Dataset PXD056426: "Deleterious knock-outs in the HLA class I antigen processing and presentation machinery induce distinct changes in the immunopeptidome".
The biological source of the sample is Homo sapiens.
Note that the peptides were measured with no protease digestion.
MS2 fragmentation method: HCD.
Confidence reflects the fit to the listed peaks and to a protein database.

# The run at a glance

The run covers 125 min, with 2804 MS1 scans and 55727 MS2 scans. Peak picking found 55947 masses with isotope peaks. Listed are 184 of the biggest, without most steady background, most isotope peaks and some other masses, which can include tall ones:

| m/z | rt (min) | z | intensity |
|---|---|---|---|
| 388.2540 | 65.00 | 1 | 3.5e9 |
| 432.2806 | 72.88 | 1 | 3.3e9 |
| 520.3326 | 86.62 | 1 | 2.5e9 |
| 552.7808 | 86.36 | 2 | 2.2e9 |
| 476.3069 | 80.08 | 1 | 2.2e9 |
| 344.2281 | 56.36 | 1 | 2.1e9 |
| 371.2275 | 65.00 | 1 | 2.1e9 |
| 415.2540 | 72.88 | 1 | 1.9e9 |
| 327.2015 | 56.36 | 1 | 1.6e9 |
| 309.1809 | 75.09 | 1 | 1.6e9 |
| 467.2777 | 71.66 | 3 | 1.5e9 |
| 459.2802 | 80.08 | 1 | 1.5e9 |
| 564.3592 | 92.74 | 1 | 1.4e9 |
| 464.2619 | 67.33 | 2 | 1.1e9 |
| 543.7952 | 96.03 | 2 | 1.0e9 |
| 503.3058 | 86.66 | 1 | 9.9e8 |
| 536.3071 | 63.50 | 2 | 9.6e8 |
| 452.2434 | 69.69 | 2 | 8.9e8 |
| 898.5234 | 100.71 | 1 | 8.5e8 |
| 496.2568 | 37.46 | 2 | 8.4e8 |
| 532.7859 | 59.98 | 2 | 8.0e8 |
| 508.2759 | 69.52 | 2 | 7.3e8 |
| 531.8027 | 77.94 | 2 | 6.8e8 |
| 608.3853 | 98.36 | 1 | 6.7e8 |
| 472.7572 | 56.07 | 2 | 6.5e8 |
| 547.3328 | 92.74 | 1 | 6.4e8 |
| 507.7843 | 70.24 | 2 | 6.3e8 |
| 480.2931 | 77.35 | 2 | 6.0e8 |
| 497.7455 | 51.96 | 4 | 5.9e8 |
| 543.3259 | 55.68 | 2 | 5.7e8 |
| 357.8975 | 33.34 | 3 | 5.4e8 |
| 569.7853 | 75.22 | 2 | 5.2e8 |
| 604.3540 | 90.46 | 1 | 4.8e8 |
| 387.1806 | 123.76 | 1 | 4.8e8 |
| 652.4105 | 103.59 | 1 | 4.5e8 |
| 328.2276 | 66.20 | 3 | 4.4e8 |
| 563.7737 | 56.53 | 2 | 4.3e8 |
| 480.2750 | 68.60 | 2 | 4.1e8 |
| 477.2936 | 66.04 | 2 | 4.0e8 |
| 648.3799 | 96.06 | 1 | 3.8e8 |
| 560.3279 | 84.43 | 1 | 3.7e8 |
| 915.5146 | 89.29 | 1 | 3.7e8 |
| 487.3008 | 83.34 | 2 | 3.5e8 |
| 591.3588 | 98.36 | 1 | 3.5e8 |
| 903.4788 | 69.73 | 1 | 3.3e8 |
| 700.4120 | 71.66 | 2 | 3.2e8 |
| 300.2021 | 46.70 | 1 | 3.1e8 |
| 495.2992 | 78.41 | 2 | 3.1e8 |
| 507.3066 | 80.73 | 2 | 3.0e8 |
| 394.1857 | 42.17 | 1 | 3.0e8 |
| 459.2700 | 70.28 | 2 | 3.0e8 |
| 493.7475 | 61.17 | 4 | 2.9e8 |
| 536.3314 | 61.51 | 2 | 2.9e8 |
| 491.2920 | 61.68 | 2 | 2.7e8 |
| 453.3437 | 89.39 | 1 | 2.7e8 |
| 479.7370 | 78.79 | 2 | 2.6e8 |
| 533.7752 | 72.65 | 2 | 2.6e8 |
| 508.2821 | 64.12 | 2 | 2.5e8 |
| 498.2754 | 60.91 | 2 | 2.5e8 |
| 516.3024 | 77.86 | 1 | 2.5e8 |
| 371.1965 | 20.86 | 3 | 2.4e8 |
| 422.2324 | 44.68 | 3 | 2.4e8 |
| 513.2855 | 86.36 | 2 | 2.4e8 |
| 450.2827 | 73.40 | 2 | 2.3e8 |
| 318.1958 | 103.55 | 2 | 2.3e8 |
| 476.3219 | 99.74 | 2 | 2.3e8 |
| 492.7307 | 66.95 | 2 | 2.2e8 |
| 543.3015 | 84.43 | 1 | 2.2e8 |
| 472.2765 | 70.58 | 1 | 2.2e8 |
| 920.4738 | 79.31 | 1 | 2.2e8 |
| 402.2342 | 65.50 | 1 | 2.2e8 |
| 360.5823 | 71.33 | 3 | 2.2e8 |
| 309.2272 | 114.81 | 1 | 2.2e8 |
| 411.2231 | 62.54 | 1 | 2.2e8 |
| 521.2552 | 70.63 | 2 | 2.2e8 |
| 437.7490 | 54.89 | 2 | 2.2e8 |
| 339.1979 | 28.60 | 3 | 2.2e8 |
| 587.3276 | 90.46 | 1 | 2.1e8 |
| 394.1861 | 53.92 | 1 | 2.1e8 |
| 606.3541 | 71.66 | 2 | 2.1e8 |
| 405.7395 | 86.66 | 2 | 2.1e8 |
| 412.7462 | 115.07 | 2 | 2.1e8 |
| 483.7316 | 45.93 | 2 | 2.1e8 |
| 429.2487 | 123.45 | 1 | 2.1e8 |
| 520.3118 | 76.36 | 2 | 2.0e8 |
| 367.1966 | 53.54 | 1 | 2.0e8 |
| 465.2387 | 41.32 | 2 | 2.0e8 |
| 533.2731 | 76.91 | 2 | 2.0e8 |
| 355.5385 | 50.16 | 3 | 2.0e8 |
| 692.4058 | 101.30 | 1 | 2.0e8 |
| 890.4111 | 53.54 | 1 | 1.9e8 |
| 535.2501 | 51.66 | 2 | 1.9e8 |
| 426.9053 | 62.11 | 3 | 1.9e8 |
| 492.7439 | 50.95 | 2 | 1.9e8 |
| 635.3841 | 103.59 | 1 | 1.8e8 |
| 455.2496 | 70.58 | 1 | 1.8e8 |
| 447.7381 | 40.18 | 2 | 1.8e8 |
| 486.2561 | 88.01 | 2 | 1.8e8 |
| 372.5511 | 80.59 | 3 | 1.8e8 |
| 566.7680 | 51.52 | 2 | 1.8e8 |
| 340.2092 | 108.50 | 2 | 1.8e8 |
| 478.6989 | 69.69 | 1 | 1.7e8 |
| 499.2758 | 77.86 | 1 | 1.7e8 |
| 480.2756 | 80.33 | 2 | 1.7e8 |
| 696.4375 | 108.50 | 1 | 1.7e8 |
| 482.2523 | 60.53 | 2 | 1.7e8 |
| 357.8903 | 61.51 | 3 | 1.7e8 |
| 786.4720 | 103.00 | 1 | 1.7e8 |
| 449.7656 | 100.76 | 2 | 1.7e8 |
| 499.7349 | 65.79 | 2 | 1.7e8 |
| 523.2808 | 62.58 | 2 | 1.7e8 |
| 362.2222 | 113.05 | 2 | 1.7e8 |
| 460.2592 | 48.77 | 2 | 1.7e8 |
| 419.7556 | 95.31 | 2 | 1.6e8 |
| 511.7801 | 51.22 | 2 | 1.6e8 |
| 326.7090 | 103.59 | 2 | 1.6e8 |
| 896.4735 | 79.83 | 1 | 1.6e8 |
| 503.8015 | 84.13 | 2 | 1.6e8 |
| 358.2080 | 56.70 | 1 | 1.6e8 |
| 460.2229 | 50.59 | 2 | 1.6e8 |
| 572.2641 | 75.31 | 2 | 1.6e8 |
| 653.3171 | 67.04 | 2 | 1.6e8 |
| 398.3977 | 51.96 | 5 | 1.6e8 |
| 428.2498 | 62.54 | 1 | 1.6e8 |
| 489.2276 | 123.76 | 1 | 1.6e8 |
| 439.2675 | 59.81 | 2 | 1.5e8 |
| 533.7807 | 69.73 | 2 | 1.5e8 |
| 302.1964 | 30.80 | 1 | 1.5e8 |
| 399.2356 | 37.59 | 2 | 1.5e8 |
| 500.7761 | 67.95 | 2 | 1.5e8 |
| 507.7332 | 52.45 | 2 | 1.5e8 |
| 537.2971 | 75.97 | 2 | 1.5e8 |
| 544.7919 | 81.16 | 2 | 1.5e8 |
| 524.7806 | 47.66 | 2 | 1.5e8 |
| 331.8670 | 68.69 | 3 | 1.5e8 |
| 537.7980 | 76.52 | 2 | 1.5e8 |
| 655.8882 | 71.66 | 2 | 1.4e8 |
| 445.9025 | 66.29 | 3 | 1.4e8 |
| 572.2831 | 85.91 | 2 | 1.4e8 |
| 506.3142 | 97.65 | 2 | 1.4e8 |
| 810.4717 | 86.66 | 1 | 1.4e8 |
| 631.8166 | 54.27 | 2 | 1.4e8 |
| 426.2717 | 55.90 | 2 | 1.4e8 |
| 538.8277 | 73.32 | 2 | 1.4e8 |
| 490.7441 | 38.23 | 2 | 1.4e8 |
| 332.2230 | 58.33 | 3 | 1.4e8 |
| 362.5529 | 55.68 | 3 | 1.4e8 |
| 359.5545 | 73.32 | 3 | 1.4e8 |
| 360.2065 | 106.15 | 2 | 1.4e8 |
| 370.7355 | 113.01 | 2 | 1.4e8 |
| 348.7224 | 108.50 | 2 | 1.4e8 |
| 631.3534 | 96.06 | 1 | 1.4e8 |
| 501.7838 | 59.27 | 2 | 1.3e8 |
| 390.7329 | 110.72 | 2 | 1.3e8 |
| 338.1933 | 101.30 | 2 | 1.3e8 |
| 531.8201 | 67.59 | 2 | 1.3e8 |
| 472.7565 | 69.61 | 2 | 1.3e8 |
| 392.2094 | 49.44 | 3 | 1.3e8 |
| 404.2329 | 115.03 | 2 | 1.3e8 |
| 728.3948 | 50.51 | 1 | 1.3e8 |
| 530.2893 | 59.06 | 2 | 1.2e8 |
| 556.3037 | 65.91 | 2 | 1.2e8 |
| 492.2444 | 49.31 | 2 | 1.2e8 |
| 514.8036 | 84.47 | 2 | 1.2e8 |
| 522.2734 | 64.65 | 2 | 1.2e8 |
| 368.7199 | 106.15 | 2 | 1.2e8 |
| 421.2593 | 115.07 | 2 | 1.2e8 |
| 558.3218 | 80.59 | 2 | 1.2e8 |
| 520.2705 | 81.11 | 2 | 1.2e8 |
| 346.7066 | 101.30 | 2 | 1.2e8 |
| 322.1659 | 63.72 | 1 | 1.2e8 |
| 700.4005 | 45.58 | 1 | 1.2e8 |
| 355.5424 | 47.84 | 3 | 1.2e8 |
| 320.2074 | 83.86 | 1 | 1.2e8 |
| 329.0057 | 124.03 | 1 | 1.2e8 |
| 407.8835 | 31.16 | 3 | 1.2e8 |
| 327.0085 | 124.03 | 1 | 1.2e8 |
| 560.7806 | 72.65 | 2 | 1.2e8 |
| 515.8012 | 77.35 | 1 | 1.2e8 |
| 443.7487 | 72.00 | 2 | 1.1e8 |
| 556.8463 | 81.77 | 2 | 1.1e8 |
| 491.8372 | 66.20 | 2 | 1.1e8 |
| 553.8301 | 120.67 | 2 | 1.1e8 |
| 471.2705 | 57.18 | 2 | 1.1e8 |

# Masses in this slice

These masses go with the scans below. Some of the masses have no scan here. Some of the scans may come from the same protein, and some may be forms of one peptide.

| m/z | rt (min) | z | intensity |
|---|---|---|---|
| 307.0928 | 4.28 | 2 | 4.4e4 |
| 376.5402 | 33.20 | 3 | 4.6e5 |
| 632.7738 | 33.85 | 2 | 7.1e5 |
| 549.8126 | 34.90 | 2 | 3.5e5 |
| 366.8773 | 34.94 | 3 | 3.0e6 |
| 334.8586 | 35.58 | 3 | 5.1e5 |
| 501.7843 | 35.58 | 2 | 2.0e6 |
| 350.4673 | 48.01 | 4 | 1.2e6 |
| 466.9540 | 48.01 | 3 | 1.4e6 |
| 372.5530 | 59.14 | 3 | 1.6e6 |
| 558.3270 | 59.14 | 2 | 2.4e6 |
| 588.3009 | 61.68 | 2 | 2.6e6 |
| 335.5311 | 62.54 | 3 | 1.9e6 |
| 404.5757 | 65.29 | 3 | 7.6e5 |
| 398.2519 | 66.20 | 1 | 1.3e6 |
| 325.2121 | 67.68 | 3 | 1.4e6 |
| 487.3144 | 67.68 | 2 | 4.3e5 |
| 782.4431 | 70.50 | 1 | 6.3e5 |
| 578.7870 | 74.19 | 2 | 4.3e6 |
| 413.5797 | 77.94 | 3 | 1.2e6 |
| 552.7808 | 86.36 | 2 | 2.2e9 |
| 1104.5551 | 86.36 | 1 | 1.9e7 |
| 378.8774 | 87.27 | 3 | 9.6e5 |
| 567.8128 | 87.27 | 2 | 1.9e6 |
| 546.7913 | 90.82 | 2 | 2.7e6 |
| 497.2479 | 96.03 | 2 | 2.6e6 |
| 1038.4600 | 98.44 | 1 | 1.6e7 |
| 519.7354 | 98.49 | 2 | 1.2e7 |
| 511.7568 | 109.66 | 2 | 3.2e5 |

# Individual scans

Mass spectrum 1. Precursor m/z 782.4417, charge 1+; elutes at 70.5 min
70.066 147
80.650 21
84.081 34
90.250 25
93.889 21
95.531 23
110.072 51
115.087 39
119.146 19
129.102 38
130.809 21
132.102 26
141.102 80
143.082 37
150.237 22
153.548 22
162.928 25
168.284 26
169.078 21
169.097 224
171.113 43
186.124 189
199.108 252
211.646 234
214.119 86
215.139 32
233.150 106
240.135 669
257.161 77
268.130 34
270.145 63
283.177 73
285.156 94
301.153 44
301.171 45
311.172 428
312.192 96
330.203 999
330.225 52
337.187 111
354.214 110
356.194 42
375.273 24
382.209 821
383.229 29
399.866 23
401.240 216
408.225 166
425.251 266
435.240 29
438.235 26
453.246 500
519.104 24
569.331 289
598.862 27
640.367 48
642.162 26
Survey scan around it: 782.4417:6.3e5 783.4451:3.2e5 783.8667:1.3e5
Sequences that fit:
#1 AAAPAAPTL	confident
Interpreted peaks: Imm-P (70.066), a2 (115.087), y1 (132.102), internal-AP-CO (141.102), b2 (143.082), internal-AP (169.097), internal-PT-CO (171.113), a3 (186.124), internal-PT (199.108), b3 (214.119), y2-H2O (215.139), y2 (233.150), internal-AAP (240.135), internal-APT (270.145), a4 (283.177), b4 (311.172), y3-H2O (312.192), y3 (330.203), internal-PAAP (337.187), a5 (354.214), b5 (382.209), y4-H2O (383.229), y4 (401.240), a6 (425.251), b6-H2O (435.240), internal-PAAPT (438.235), b6 (453.246), y6 (569.331), y7 (640.367)

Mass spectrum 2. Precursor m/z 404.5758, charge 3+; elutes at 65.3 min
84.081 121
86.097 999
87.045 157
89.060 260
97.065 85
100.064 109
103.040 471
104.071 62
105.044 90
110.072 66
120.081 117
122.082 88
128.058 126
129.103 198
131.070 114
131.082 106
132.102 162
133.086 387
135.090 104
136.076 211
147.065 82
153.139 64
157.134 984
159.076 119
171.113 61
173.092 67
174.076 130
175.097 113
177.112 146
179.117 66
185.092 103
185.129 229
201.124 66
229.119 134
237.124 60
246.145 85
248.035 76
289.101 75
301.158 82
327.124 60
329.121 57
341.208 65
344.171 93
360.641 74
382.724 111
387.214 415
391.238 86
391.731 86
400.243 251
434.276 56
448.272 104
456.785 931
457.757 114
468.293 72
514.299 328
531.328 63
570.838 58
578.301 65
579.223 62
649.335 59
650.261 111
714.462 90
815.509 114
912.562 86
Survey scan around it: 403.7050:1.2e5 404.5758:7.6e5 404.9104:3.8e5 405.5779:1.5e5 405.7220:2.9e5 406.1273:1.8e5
Sequences that fit:
#1 ALDPTARKINL	confident
Interpreted peaks: Imm-K-NH3 (84.081), Imm-L/I (86.097), y1 (132.102), a2 (157.134), internal-TA (173.092), b2 (185.129), y2-NH3 (229.119), y2 (246.145), y8-NH3^2 (448.272), y8^2 (456.785), y9^2 (514.299), y10^2 (570.838), y6 (714.462), y7 (815.509), y8 (912.562)

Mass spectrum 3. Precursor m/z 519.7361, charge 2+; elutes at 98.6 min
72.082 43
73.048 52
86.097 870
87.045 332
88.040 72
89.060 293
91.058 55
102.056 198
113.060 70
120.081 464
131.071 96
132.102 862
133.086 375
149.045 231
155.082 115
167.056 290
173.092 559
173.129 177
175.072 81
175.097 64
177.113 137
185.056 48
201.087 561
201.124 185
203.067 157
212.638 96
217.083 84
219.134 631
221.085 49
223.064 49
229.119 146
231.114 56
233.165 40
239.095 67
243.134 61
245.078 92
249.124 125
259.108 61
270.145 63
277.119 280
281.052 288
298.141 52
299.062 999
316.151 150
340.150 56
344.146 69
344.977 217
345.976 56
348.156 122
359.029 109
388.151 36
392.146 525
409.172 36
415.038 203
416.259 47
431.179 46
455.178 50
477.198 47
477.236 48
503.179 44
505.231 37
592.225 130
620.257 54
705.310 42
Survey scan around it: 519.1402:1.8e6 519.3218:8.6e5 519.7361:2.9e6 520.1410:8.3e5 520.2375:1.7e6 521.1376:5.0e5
Sequences that fit:
#1 AEFEDLDSL	confident
Interpreted peaks: Imm-L/I (86.097), Imm-D (88.040), Imm-E (102.056), Imm-F (120.081), y1 (132.102), a2 (173.092), b2 (201.087), y2-H2O (201.124), y2 (219.134), y3-H2O (316.151), internal-DLD (344.146), b3 (348.156), internal-FED (392.146), internal-DLDS (431.179), b4 (477.198), internal-FEDL (505.231), b5 (592.225), b6 (705.310)

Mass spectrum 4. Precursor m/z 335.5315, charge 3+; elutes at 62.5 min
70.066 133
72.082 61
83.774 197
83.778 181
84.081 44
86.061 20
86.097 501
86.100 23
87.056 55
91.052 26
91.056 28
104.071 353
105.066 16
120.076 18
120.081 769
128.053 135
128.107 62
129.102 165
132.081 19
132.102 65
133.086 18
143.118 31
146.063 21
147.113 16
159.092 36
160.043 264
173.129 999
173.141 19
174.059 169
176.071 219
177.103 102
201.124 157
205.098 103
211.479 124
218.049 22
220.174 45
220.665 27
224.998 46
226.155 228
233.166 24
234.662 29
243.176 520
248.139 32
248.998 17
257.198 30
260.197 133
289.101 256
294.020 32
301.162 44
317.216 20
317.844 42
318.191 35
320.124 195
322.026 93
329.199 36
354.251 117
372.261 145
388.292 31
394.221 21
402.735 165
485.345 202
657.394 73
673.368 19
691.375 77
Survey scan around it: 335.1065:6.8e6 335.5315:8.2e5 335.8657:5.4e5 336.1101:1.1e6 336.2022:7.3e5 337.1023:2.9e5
Sequences that fit:
#1 SIFGDPKKL	possible
#2 SIFGDPKKI	possible
The sequence fits with Ile and with Leu.
Interpreted peaks for the first candidate: Imm-P (70.066), Imm-K-NH3 (84.081), Imm-L/I (86.097), Imm-F (120.081), y1 (132.102), a2 (173.129), internal-FG-CO (177.103), b2 (201.124), internal-FG (205.098), internal-PK (226.155), y4-NH3^2 (234.662), y4^2 (243.176), internal-KK (257.198), y2 (260.197), internal-FGD (320.124), y6^2 (329.199), internal-PKK (354.251), y3 (388.292), y7-NH3^2 (394.221), y7^2 (402.735), y4 (485.345), y6 (657.394)

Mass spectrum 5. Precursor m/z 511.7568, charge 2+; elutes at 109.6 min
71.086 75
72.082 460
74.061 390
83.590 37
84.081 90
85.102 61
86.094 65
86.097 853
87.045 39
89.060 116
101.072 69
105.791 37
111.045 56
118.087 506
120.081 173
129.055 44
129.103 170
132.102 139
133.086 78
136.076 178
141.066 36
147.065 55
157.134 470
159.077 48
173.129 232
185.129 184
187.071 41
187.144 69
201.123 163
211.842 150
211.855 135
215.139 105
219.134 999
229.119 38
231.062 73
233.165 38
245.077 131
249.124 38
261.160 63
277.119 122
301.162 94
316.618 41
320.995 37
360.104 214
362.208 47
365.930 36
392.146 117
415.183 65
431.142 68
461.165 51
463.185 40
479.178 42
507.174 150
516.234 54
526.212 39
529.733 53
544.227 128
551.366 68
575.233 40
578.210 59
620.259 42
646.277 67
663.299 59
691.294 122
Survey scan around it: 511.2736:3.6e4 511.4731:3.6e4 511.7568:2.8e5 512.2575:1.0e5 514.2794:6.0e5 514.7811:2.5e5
Sequences that fit:
#1 ALDDEFITV	confident
Interpreted peaks: Imm-V (72.082), Imm-T (74.061), Imm-L/I (86.097), y1 (118.087), Imm-F (120.081), a2 (157.134), b2 (185.129), internal-IT-CO (187.144), y2-H2O (201.123), internal-IT (215.139), y2 (219.134), internal-LD (229.119), internal-DD (231.062), internal-FI-CO (233.165), internal-DE (245.077), internal-EF-CO (249.124), internal-FI (261.160), internal-EF (277.119), internal-DDE (360.104), internal-FIT (362.208), internal-DEF (392.146), b4 (415.183), internal-DDEF (507.174), a5 (516.234), b5-H2O (526.212), b5 (544.227), a6 (663.299), b6 (691.294)

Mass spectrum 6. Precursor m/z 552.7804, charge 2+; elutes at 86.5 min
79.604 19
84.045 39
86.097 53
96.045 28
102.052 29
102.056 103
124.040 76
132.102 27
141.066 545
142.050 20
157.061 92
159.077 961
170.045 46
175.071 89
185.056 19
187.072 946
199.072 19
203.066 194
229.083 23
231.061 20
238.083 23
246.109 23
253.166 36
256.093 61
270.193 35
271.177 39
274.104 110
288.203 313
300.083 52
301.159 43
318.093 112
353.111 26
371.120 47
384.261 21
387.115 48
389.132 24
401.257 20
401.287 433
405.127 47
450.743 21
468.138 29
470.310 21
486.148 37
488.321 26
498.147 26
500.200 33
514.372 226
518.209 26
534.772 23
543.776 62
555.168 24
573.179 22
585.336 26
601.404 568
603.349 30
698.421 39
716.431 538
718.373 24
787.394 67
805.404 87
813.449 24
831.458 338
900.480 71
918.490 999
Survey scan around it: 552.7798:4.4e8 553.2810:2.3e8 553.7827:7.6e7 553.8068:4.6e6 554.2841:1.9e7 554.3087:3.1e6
Sequences that fit:
#1 GESDDSILRL	confident
Interpreted peaks: Imm-E-H2O (84.045), Imm-L/I (86.097), Imm-E (102.056), y1 (132.102), a2 (159.077), internal-SD-CO (175.071), internal-SD-H2O (185.056), b2 (187.072), internal-SD (203.066), internal-DD (231.061), a3 (246.109), b3-H2O (256.093), y2-H2O (270.193), y2-NH3 (271.177), b3 (274.104), y2 (288.203), internal-SDD-H2O (300.083), internal-SDD (318.093), b4-H2O (371.120), y3-NH3 (384.261), b4 (389.132), y3 (401.287), internal-SDDS (405.127), y8-H2O^2 (450.743), internal-SILR (470.310), b5-H2O (486.148), y4 (514.372), parent-H2O^2 (543.776), b6-H2O (573.179), y5 (601.404), y6-H2O (698.421), y6 (716.431), y7-H2O (813.449), y7 (831.458), y8-H2O (900.480), y8 (918.490)

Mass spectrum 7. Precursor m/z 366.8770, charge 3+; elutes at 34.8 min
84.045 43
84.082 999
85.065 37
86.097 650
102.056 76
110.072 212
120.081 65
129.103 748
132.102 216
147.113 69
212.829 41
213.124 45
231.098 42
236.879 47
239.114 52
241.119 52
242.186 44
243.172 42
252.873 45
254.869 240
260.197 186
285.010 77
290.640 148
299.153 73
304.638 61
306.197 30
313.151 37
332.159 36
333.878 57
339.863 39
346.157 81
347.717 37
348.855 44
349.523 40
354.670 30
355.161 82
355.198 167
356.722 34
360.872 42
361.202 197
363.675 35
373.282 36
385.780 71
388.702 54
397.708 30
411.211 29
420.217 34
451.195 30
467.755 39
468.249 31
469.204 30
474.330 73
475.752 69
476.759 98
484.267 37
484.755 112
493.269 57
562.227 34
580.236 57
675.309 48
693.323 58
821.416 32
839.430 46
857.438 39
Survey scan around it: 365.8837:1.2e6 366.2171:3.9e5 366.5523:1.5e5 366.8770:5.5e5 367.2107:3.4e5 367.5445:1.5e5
Sequences that fit:
#1 KEETHTIKL	confident
Interpreted peaks: Imm-E-H2O (84.045), Imm-K-NH3 (84.082), Imm-L/I (86.097), Imm-E (102.056), Imm-H (110.072), y1 (132.102), b2-NH3 (241.119), y2-H2O (242.186), y2-NH3 (243.172), y2 (260.197), b5-NH3^2 (304.638), y5^2 (306.197), b5^2 (313.151), y6-H2O^2 (347.717), b6-H2O^2 (354.670), b6-NH3^2 (355.161), y6^2 (356.722), parent-H2O^3 (360.872), parent-NH3^3 (361.202), b6^2 (363.675), y3 (373.282), b7-H2O^2 (411.211), b7^2 (420.217), internal-ETHT (469.204), y4 (474.330), b8-NH3^2 (475.752), y8-H2O^2 (476.759), b8^2 (484.267), b7-H2O (821.416), b7 (839.430)

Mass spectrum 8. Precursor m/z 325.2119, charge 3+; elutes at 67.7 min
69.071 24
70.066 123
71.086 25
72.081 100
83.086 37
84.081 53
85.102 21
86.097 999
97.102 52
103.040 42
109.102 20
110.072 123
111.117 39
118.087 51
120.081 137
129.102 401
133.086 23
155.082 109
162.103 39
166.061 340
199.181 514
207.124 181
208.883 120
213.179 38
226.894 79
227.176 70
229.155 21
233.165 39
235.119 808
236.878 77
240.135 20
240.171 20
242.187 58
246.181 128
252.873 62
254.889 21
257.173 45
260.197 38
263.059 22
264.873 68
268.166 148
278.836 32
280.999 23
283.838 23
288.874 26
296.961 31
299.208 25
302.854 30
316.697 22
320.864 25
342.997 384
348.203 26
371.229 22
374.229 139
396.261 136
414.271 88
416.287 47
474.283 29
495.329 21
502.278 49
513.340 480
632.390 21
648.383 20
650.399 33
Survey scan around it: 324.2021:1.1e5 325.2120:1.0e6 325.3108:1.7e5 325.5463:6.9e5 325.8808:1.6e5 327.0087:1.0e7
Sequences that fit:
#1 LLPHPGLKV	confident
Interpreted peaks: Imm-P (70.066), Imm-V (72.081), Imm-K-NH3 (84.081), Imm-L/I (86.097), Imm-H (110.072), y1 (118.087), internal-PG (155.082), a2 (199.181), internal-PH-CO (207.124), b2 (227.176), y2-NH3 (229.155), internal-PH (235.119), internal-LK (242.187), y2 (246.181), y5^2 (257.173), internal-PGL (268.166), internal-GLK (299.208), internal-LPH (348.203), y7^2 (374.229), internal-PGLK (396.261), y4 (416.287), internal-PHPGL (502.278), y5 (513.340), y6 (650.399)

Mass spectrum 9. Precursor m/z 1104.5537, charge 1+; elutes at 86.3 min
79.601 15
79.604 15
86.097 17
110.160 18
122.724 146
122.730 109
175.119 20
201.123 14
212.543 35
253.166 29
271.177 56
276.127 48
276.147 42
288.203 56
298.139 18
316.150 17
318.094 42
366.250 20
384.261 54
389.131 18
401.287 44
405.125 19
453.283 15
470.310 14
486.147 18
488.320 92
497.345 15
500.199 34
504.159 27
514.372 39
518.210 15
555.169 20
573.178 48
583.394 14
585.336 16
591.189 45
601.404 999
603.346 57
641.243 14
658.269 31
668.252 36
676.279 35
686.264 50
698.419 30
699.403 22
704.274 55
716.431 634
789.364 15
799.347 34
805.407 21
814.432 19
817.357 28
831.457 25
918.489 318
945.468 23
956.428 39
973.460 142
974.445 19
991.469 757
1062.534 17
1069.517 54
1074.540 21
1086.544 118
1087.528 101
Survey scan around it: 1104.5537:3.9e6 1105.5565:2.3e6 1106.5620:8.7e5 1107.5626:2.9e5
The same neutral mass as scan 6, in a different charge state and at about the same time. Recurring here: scan 6's b4, y2, y3, y4, y5, y6, y7 and y8.
Sequences that fit:
#1 GESDDSILRL	confident
Interpreted peaks: Imm-L/I (86.097), internal-SI (201.123), y2 (288.203), internal-DSI-H2O (298.139), internal-DSI (316.150), internal-SDD (318.094), b4 (389.131), y3 (401.287), internal-SDDS (405.125), internal-SILR (470.310), b5-H2O (486.147), b5 (504.159), y4 (514.372), b6-H2O (573.178), y5-H2O (583.394), b6 (591.189), y5 (601.404), a7 (676.279), b7-H2O (686.264), y6-H2O (698.419), y6-NH3 (699.403), b7 (704.274), y6 (716.431), a8 (789.364), b8-H2O (799.347), y7-NH3 (814.432), b8 (817.357), y7 (831.457), y8 (918.489), a9 (945.468), b9-NH3 (956.428), b9 (973.460), parent-H2O (1086.544), parent-NH3 (1087.528)

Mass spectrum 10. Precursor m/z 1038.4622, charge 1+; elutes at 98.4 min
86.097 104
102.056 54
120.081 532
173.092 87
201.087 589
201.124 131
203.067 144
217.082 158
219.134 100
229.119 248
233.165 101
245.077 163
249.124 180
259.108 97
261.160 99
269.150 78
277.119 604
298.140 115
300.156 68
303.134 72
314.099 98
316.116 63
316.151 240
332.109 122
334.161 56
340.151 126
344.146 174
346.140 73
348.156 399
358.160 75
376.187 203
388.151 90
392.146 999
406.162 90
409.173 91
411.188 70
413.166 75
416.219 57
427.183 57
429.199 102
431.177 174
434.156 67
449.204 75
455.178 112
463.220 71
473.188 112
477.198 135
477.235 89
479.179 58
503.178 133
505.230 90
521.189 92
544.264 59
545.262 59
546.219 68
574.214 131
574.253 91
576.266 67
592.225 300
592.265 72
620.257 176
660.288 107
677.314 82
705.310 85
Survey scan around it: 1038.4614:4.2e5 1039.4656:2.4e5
The same neutral mass as scan 3, in a different charge state and at about the same time. Shared peaks include scan 3's b2, b3, b4, b5, b6 and y2.
Sequences that fit:
#1 AEFEDLDSL	confident
Interpreted peaks: Imm-L/I (86.097), Imm-E (102.056), Imm-F (120.081), a2 (173.092), b2 (201.087), y2-H2O (201.124), y2 (219.134), y3-H2O (316.151), y3 (334.161), internal-EDL-H2O (340.151), internal-DLD (344.146), b3 (348.156), internal-EDL (358.160), internal-EFE-H2O (388.151), internal-FED (392.146), internal-EFE (406.162), internal-DLDS (431.177), a4 (449.204), internal-EDLD (473.188), b4 (477.198), internal-FEDL (505.230), internal-EFED (521.189), y5-H2O (544.264), b5-H2O (574.214), b5 (592.225), a6 (677.314), b6 (705.310)

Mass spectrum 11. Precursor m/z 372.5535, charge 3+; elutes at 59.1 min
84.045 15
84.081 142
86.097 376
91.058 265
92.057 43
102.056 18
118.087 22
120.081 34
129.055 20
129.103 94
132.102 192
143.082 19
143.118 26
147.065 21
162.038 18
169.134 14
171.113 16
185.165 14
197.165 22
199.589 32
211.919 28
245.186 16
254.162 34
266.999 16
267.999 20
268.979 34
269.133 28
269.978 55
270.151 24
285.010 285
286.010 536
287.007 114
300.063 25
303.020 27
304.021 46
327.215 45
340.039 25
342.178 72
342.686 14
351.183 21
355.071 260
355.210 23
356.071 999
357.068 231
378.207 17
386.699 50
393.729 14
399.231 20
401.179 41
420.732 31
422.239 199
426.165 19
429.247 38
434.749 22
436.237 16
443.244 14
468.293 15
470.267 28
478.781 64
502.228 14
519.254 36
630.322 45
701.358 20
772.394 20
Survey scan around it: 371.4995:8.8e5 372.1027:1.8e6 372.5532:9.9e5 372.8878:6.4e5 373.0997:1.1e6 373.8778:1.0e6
Sequences that fit:
#1 REDTKAAVLL	confident
Interpreted peaks: Imm-E-H2O (84.045), Imm-K-NH3 (84.081), Imm-L/I (86.097), Imm-E (102.056), y1 (132.102), y2 (245.186), b6-H2O^2 (342.178), b6^2 (351.183), b7^2 (386.699), b3 (401.179), b8^2 (436.237), b4 (502.228), b5 (630.322), b6 (701.358), b7 (772.394)

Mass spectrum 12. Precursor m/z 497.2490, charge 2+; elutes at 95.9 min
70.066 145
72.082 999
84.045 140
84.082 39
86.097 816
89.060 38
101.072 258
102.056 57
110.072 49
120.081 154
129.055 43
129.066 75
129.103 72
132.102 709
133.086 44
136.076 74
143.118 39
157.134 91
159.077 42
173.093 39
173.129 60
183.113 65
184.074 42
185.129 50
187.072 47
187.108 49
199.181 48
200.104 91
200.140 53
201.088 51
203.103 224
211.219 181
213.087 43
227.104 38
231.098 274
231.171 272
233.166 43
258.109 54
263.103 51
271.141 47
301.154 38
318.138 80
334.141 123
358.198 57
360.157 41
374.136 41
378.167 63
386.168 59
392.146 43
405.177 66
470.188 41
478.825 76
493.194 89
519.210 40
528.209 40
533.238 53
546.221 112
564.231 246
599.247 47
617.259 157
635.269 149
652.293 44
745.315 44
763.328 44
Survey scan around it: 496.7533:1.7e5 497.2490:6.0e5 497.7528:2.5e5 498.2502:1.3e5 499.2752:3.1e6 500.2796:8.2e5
Sequences that fit:
#1 TEFDAAQVL	confident
Interpreted peaks: Imm-V (72.082), Imm-E-H2O (84.045), Imm-L/I (86.097), Imm-Q (101.072), Imm-E (102.056), Imm-F (120.081), y1 (132.102), internal-DA-CO (159.077), internal-DA (187.072), internal-AQ (200.104), a2 (203.103), b2-H2O (213.087), b2 (231.098), y2 (231.171), internal-DAA (258.109), internal-FD (263.103), internal-AAQ (271.141), internal-FDA (334.141), b3-H2O (360.157), internal-EFD-H2O (374.136), b3 (378.167), internal-DAAQ (386.168), internal-EFD (392.146), internal-FDAA (405.177), b4 (493.194), b5-H2O (546.221), b5 (564.231), b6-H2O (617.259), b6 (635.269), b7-H2O (745.315), b7 (763.328)

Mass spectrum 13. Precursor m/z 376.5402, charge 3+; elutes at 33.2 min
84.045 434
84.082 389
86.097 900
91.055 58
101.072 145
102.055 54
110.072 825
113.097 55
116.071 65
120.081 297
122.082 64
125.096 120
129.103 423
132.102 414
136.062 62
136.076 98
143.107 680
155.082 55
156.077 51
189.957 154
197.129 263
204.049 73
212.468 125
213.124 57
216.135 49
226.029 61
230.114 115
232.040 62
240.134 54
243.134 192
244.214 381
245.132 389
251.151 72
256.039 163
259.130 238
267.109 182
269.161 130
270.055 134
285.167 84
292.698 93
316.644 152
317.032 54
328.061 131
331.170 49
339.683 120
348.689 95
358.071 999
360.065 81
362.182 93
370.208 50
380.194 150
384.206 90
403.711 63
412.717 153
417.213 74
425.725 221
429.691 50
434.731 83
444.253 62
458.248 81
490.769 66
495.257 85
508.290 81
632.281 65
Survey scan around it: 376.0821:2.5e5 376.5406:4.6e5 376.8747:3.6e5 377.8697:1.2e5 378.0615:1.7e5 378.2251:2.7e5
Sequences that fit:
#1 KELHSTATQL	probable
Interpreted peaks: Imm-E-H2O (84.045), Imm-K-NH3 (84.082), Imm-L/I (86.097), Imm-Q (101.072), Imm-E (102.055), Imm-H (110.072), y1 (132.102), b2-H2O (240.134), y2-NH3 (243.134), b6-H2O^2 (339.683), b6^2 (348.689), internal-ELH-H2O (362.182), internal-ELH (380.194), b7^2 (384.206), b8-H2O^2 (425.725), b8^2 (434.731), b4 (508.290)

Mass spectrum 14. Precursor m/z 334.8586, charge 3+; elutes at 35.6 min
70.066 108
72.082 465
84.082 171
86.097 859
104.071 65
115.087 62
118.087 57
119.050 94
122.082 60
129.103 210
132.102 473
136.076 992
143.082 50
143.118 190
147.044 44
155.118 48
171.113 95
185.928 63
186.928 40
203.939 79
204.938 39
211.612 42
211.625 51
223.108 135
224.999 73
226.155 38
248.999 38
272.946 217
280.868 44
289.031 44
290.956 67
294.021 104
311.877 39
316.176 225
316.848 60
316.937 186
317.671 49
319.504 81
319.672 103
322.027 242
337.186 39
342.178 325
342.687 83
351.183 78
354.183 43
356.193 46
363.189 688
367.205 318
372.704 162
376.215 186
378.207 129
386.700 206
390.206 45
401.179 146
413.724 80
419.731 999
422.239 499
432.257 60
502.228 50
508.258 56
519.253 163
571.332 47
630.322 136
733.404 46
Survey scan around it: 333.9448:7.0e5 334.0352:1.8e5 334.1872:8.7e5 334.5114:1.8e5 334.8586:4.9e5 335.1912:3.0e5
Against scan 11, the neutral mass is about 113.08 Da lighter. Recurring here: scan 11's b3, b4, b5, b6^2, b7^2 and y1.
Sequences that fit:
#1 REDTKAAVL	confident
Interpreted peaks: Imm-V (72.082), Imm-K-NH3 (84.082), Imm-L/I (86.097), y1 (132.102), b6-H2O^2 (342.178), b6^2 (351.183), b7^2 (386.700), b3 (401.179), b4 (502.228), b5 (630.322)

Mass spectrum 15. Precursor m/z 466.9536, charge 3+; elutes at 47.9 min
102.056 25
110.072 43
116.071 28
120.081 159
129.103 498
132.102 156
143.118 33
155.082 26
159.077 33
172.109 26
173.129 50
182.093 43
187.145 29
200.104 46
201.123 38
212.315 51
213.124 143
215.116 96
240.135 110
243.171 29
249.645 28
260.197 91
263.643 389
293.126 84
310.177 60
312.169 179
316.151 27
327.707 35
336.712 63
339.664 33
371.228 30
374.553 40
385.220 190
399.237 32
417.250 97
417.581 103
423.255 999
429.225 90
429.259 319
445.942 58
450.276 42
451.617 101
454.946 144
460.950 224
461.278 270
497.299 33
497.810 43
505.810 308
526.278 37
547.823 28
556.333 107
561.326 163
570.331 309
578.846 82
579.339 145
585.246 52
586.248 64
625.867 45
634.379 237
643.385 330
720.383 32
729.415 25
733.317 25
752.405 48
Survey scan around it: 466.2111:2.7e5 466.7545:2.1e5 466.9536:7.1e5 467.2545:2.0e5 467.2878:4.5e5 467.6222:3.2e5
Sequences that fit:
#1 REIVRDIKEKL	confident
Interpreted peaks: Imm-E (102.056), y1 (132.102), y2-NH3 (243.171), y2 (260.197), b5^2 (327.707), y3-H2O (371.228), b6^2 (385.220), b3 (399.237), parent-H2O^3 (460.950), parent-NH3^3 (461.278), b8-NH3^2 (497.299), b8^2 (505.810), b9-H2O^2 (561.326), b9^2 (570.331), b10-NH3^2 (625.867), b10^2 (634.379), b6-NH3 (752.405)

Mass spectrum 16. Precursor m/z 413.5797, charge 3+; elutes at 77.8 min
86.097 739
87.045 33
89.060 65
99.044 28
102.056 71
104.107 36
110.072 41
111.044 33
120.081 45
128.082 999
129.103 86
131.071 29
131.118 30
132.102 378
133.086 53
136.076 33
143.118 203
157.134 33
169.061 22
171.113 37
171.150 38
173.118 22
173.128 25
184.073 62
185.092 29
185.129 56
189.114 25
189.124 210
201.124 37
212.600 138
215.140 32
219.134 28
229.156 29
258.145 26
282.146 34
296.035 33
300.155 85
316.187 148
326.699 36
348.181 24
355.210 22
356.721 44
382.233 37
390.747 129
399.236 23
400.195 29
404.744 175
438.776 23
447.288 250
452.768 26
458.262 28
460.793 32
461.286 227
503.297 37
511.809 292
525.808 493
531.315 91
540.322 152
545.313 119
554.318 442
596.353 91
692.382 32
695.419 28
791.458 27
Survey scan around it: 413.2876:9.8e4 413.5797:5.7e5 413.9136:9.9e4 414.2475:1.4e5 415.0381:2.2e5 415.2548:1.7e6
Sequences that fit:
#1 RELPRGVLEGL	confident
Interpreted peaks: Imm-L/I (86.097), Imm-E (102.056), y1 (132.102), y2-H2O (171.113), y2 (189.124), y3-H2O (300.155), b5^2 (326.699), b6^2 (355.210), b3 (399.236), b7^2 (404.744), b8-NH3^2 (452.768), b8^2 (461.286), b9^2 (525.808), b10-H2O^2 (545.313), b10^2 (554.318), b6-NH3 (692.382), b7-NH3 (791.458)

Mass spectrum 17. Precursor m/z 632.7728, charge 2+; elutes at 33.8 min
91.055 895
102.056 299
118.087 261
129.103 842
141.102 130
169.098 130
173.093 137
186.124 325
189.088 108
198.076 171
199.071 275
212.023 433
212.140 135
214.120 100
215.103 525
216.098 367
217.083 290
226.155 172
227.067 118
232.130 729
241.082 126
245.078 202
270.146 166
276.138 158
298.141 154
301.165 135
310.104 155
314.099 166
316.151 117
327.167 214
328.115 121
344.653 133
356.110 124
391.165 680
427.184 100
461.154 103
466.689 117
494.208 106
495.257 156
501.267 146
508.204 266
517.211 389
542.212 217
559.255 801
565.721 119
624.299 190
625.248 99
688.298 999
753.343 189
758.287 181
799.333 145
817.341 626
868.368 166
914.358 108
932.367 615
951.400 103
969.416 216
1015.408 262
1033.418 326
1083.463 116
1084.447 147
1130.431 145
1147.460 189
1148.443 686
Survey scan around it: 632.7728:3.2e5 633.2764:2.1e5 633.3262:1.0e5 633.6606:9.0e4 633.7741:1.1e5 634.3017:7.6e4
Sequences that fit:
#1 KM[Oxidation]DPAEEDTNV	confident
Interpreted peaks: Imm-E (102.056), y1 (118.087), internal-PA-CO (141.102), internal-PA (169.098), internal-DT-CO (189.088), internal-DT-H2O (199.071), b2-CH4SO (212.140), y2-H2O (214.120), y2-NH3 (215.103), internal-TN (216.098), internal-DT (217.083), internal-ED-H2O (227.067), y2 (232.130), internal-ED (245.078), b2 (276.138), internal-PAE (298.141), y3-NH3 (316.151), b3-CH4SO (327.167), b6^2 (344.653), b3 (391.165), internal-PAEE (427.184), b8^2 (466.689), b5-CH4SO (495.257), b9-H2O^2 (508.204), b9^2 (517.211), internal-PAEED (542.212), b5 (559.255), b10-NH3^2 (565.721), b6-CH4SO (624.299), b6 (688.298), b7-CH4SO (753.343), b7-H2O (799.333), b7 (817.341), b8-CH4SO (868.368), b8-H2O (914.358), b8 (932.367), b9-CH4SO (969.416), b9-H2O (1015.408), b9 (1033.418), b10-CH4SO (1083.463), b10-NH3 (1130.431), b10 (1147.460)

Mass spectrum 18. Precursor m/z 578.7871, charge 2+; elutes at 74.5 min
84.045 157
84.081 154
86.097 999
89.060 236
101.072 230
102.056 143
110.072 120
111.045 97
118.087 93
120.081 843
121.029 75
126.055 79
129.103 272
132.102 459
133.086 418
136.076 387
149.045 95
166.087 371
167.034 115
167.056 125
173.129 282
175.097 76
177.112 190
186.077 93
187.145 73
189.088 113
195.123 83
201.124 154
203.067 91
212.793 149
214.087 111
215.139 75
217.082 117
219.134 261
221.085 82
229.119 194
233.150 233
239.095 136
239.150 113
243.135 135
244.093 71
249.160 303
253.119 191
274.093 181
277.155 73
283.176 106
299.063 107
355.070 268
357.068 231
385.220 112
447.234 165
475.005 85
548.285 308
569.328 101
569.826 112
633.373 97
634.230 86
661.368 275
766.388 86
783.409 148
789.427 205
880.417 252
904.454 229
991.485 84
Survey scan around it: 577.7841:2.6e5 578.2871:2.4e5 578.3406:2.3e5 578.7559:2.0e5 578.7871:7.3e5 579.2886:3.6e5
Sequences that fit:
#1 REVYLQDSF	confident
Interpreted peaks: Imm-E-H2O (84.045), Imm-L/I (86.097), Imm-Q (101.072), Imm-E (102.056), Imm-F (120.081), Imm-Y (136.076), y1 (166.087), y2 (253.119), b3 (385.220), b4 (548.285), a5 (633.373), b5 (661.368), b6 (789.427), b7 (904.454), b8 (991.485)

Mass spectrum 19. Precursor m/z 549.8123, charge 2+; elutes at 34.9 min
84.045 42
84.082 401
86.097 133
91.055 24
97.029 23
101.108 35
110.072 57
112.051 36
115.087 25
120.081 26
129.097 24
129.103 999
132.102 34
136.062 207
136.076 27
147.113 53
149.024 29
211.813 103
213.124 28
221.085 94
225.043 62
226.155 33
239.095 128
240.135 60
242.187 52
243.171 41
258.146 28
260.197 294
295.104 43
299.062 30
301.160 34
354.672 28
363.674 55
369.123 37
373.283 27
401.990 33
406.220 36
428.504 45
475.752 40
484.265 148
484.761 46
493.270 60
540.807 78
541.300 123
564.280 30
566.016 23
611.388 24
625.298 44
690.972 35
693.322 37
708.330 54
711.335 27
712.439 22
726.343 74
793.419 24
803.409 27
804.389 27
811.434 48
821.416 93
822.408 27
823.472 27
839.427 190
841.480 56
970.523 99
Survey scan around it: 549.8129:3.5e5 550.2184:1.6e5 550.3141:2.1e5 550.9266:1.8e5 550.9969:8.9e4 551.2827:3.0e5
Same neutral mass as scan 7, at another charge and at about the same time. The peaks in common include scan 7's b6^2, b7, b8^2, y1, y2 and y3.
Sequences that fit:
#1 KEETHTIKL	confident
Interpreted peaks: Imm-E-H2O (84.045), Imm-K-NH3 (84.082), Imm-L/I (86.097), a1 (101.108), Imm-H (110.072), y1 (132.102), b2-H2O (240.135), y2-H2O (242.187), y2-NH3 (243.171), b2 (258.146), y2 (260.197), b6-H2O^2 (354.672), b6^2 (363.674), y3 (373.283), b8-NH3^2 (475.752), b8^2 (484.265), parent-H2O^2 (540.807), parent-NH3^2 (541.300), y5 (611.388), b5 (625.298), b6-H2O (708.330), y6 (712.439), b6 (726.343), a7 (811.434), b7-H2O (821.416), b7-NH3 (822.408), y7-H2O (823.472), b7 (839.427), y7 (841.480), y8 (970.523)

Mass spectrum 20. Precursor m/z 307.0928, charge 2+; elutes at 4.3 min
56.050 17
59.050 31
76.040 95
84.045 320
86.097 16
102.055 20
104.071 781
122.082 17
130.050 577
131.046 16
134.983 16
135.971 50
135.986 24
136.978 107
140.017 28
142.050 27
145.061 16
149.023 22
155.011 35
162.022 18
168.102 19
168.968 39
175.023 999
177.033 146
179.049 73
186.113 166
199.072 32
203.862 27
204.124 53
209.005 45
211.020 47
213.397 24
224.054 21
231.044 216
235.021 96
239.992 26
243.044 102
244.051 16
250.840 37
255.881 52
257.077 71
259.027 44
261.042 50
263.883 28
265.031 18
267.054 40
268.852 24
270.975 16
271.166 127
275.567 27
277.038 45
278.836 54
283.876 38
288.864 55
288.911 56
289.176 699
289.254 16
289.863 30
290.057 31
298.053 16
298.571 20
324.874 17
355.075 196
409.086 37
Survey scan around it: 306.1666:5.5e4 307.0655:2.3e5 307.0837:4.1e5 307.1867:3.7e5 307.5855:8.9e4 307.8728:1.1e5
Sequences that fit: no peptide assigned

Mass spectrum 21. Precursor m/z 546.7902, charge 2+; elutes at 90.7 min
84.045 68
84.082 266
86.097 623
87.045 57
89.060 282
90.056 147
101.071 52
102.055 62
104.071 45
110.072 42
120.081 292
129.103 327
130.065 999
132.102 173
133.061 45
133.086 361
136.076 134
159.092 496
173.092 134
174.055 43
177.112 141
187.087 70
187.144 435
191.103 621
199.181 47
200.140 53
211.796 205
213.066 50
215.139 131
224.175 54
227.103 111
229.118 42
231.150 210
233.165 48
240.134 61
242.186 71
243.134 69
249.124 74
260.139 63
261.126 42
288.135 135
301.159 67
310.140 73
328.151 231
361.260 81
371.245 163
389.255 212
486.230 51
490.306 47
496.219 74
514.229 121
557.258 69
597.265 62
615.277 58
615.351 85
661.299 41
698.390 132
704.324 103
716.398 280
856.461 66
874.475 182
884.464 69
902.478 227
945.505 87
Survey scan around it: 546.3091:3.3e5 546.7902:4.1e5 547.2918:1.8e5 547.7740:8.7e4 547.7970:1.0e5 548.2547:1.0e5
Sequences that fit:
#1 KLFPETWTA	confident
Interpreted peaks: Imm-E-H2O (84.045), Imm-K-NH3 (84.082), Imm-L/I (86.097), y1 (90.056), Imm-E (102.055), Imm-F (120.081), Imm-W (159.092), y2-H2O (173.092), y2 (191.103), b2-H2O (224.175), b2 (242.186), internal-PET-H2O (310.140), internal-PET (328.151), a3 (361.260), b3-H2O (371.245), b3 (389.255), internal-PETW (514.229), internal-PETWT (615.277), b5 (615.351), b6-H2O (698.390), y6 (704.324), b6 (716.398), b7-H2O (884.464), b7 (902.478)

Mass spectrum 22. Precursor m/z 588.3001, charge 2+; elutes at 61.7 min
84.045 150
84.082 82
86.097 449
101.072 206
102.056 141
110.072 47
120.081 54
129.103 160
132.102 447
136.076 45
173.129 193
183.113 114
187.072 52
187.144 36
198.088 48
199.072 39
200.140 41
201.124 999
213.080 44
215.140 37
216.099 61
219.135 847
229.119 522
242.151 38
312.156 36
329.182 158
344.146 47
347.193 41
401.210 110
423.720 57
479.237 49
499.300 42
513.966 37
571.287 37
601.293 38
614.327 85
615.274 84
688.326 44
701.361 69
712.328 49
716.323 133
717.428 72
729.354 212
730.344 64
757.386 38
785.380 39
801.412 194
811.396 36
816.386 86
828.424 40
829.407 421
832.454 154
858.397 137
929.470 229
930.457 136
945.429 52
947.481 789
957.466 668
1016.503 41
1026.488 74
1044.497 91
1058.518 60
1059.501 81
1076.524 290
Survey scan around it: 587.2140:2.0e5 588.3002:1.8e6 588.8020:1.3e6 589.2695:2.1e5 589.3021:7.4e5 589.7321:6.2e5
Sequences that fit:
#1 VEDDRTLQSL	confident
Interpreted peaks: Imm-E-H2O (84.045), Imm-L/I (86.097), Imm-Q (101.072), Imm-E (102.056), y1 (132.102), internal-TL-CO (187.144), internal-QS-H2O (198.088), a2 (201.124), internal-TL (215.140), internal-QS (216.099), y2 (219.135), b2 (229.119), internal-LQ (242.151), y3-H2O (329.182), b3 (344.146), y3 (347.193), b8^2 (479.237), internal-RTLQ (499.300), b5 (615.274), a6 (688.326), b6 (716.323), y6 (717.428), a7 (801.412), b7-H2O (811.396), b7 (829.407), y7 (832.454), y8-H2O (929.470), y8-NH3 (930.457), y8 (947.481), b8 (957.466), a9 (1016.503), b9-H2O (1026.488), b9 (1044.497), y9-H2O (1058.518), y9-NH3 (1059.501), y9 (1076.524)

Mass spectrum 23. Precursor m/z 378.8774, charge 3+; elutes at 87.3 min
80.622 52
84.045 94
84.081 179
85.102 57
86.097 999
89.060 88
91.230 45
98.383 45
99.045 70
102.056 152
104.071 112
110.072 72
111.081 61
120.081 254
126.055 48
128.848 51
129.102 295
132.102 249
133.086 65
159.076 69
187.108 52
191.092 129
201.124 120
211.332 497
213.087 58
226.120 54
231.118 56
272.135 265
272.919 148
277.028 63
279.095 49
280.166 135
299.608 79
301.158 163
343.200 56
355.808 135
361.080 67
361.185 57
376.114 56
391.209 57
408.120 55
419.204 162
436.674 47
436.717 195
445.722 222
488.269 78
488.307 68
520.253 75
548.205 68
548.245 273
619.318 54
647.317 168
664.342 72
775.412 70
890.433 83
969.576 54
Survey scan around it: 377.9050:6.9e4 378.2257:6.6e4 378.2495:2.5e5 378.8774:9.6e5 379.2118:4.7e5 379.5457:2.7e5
Sequences that fit:
#1 RDFEVKDLL	probable
Interpreted peaks: Imm-E-H2O (84.045), Imm-K-NH3 (84.081), Imm-L/I (86.097), Imm-E (102.056), Imm-F (120.081), y1 (132.102), b2 (272.135), internal-VKD (343.200), a3 (391.209), b3 (419.204), b7-H2O^2 (436.717), b7^2 (445.722), y4 (488.307), a4 (520.253), b4 (548.245), a5 (619.318), b5 (647.317), b6 (775.412), b7 (890.433)

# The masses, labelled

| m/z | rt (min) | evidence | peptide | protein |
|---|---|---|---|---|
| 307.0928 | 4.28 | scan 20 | unknown | - |
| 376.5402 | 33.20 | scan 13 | KELHSTATQL | CTNNAL1 |
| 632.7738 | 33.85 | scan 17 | KM[Oxidation]DPAEEDTNV | SDC2 |
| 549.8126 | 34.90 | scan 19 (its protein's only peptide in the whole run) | KEETHTIKL | ZNF287 (rests on one peptide) |
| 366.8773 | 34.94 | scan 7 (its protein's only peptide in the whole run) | KEETHTIKL | ZNF287 (rests on one peptide) |
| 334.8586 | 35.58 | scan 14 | REDTKAAVL | DDX54 |
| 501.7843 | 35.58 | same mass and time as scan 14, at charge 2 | REDTKAAVL | DDX54 |
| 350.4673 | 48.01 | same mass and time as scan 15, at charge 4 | REIVRDIKEKL | ACTG1 (or a close relative) |
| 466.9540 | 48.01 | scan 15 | REIVRDIKEKL | ACTG1 (or a close relative) |
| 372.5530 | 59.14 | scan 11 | REDTKAAVLL | DDX54 |
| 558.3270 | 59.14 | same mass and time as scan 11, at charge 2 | REDTKAAVLL | DDX54 |
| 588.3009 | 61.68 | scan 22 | VEDDRTLQSL | NUP205 |
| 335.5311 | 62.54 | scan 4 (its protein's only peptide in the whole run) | SIFGDPKKL (I or L uncertain) | MAGEA6 (or a close relative) (rests on one peptide) |
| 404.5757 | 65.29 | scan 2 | ALDPTARKINL | DDX54 |
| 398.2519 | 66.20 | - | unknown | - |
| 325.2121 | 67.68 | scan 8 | LLPHPGLKV | ATL2 (or a close relative) |
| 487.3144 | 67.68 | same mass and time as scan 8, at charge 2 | LLPHPGLKV | ATL2 (or a close relative) |
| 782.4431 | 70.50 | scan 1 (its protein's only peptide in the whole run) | AAAPAAPTL | BBC3 (rests on one peptide) |
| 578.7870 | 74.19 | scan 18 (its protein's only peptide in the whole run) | REVYLQDSF | PRKAG1 (rests on one peptide) |
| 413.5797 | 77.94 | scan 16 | RELPRGVLEGL | SAPCD2 |
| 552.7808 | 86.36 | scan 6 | GESDDSILRL | RPS21 |
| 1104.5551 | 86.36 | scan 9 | GESDDSILRL | RPS21 |
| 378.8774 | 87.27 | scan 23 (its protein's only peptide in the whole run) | RDFEVKDLL | CCNG1 (rests on one peptide) |
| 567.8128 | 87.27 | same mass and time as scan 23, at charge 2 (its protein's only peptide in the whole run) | RDFEVKDLL | CCNG1 (rests on one peptide) |
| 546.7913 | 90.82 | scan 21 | KLFPETWTA | NDUFAF4 |
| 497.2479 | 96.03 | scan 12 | TEFDAAQVL | TGFBRAP1 |
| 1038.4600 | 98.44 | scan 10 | AEFEDLDSL | EIF4B |
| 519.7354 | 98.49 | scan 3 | AEFEDLDSL | EIF4B |
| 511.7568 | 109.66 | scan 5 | ALDDEFITV | TGFBRAP1 |

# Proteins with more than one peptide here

- Scans 2, 11 and 14: 3 peptides of ATP-dependent RNA helicase DDX54 (DDX54, Q8TDD1). These scans cover residues 319-328 and 371-381 of its 881 residues.
- Scans 5 and 12: 2 peptides of Transforming growth factor-beta receptor-associated protein 1 (TGFBRAP1, Q8WUH2). These scans cover residues 262-270 and 746-754 of its 860 residues.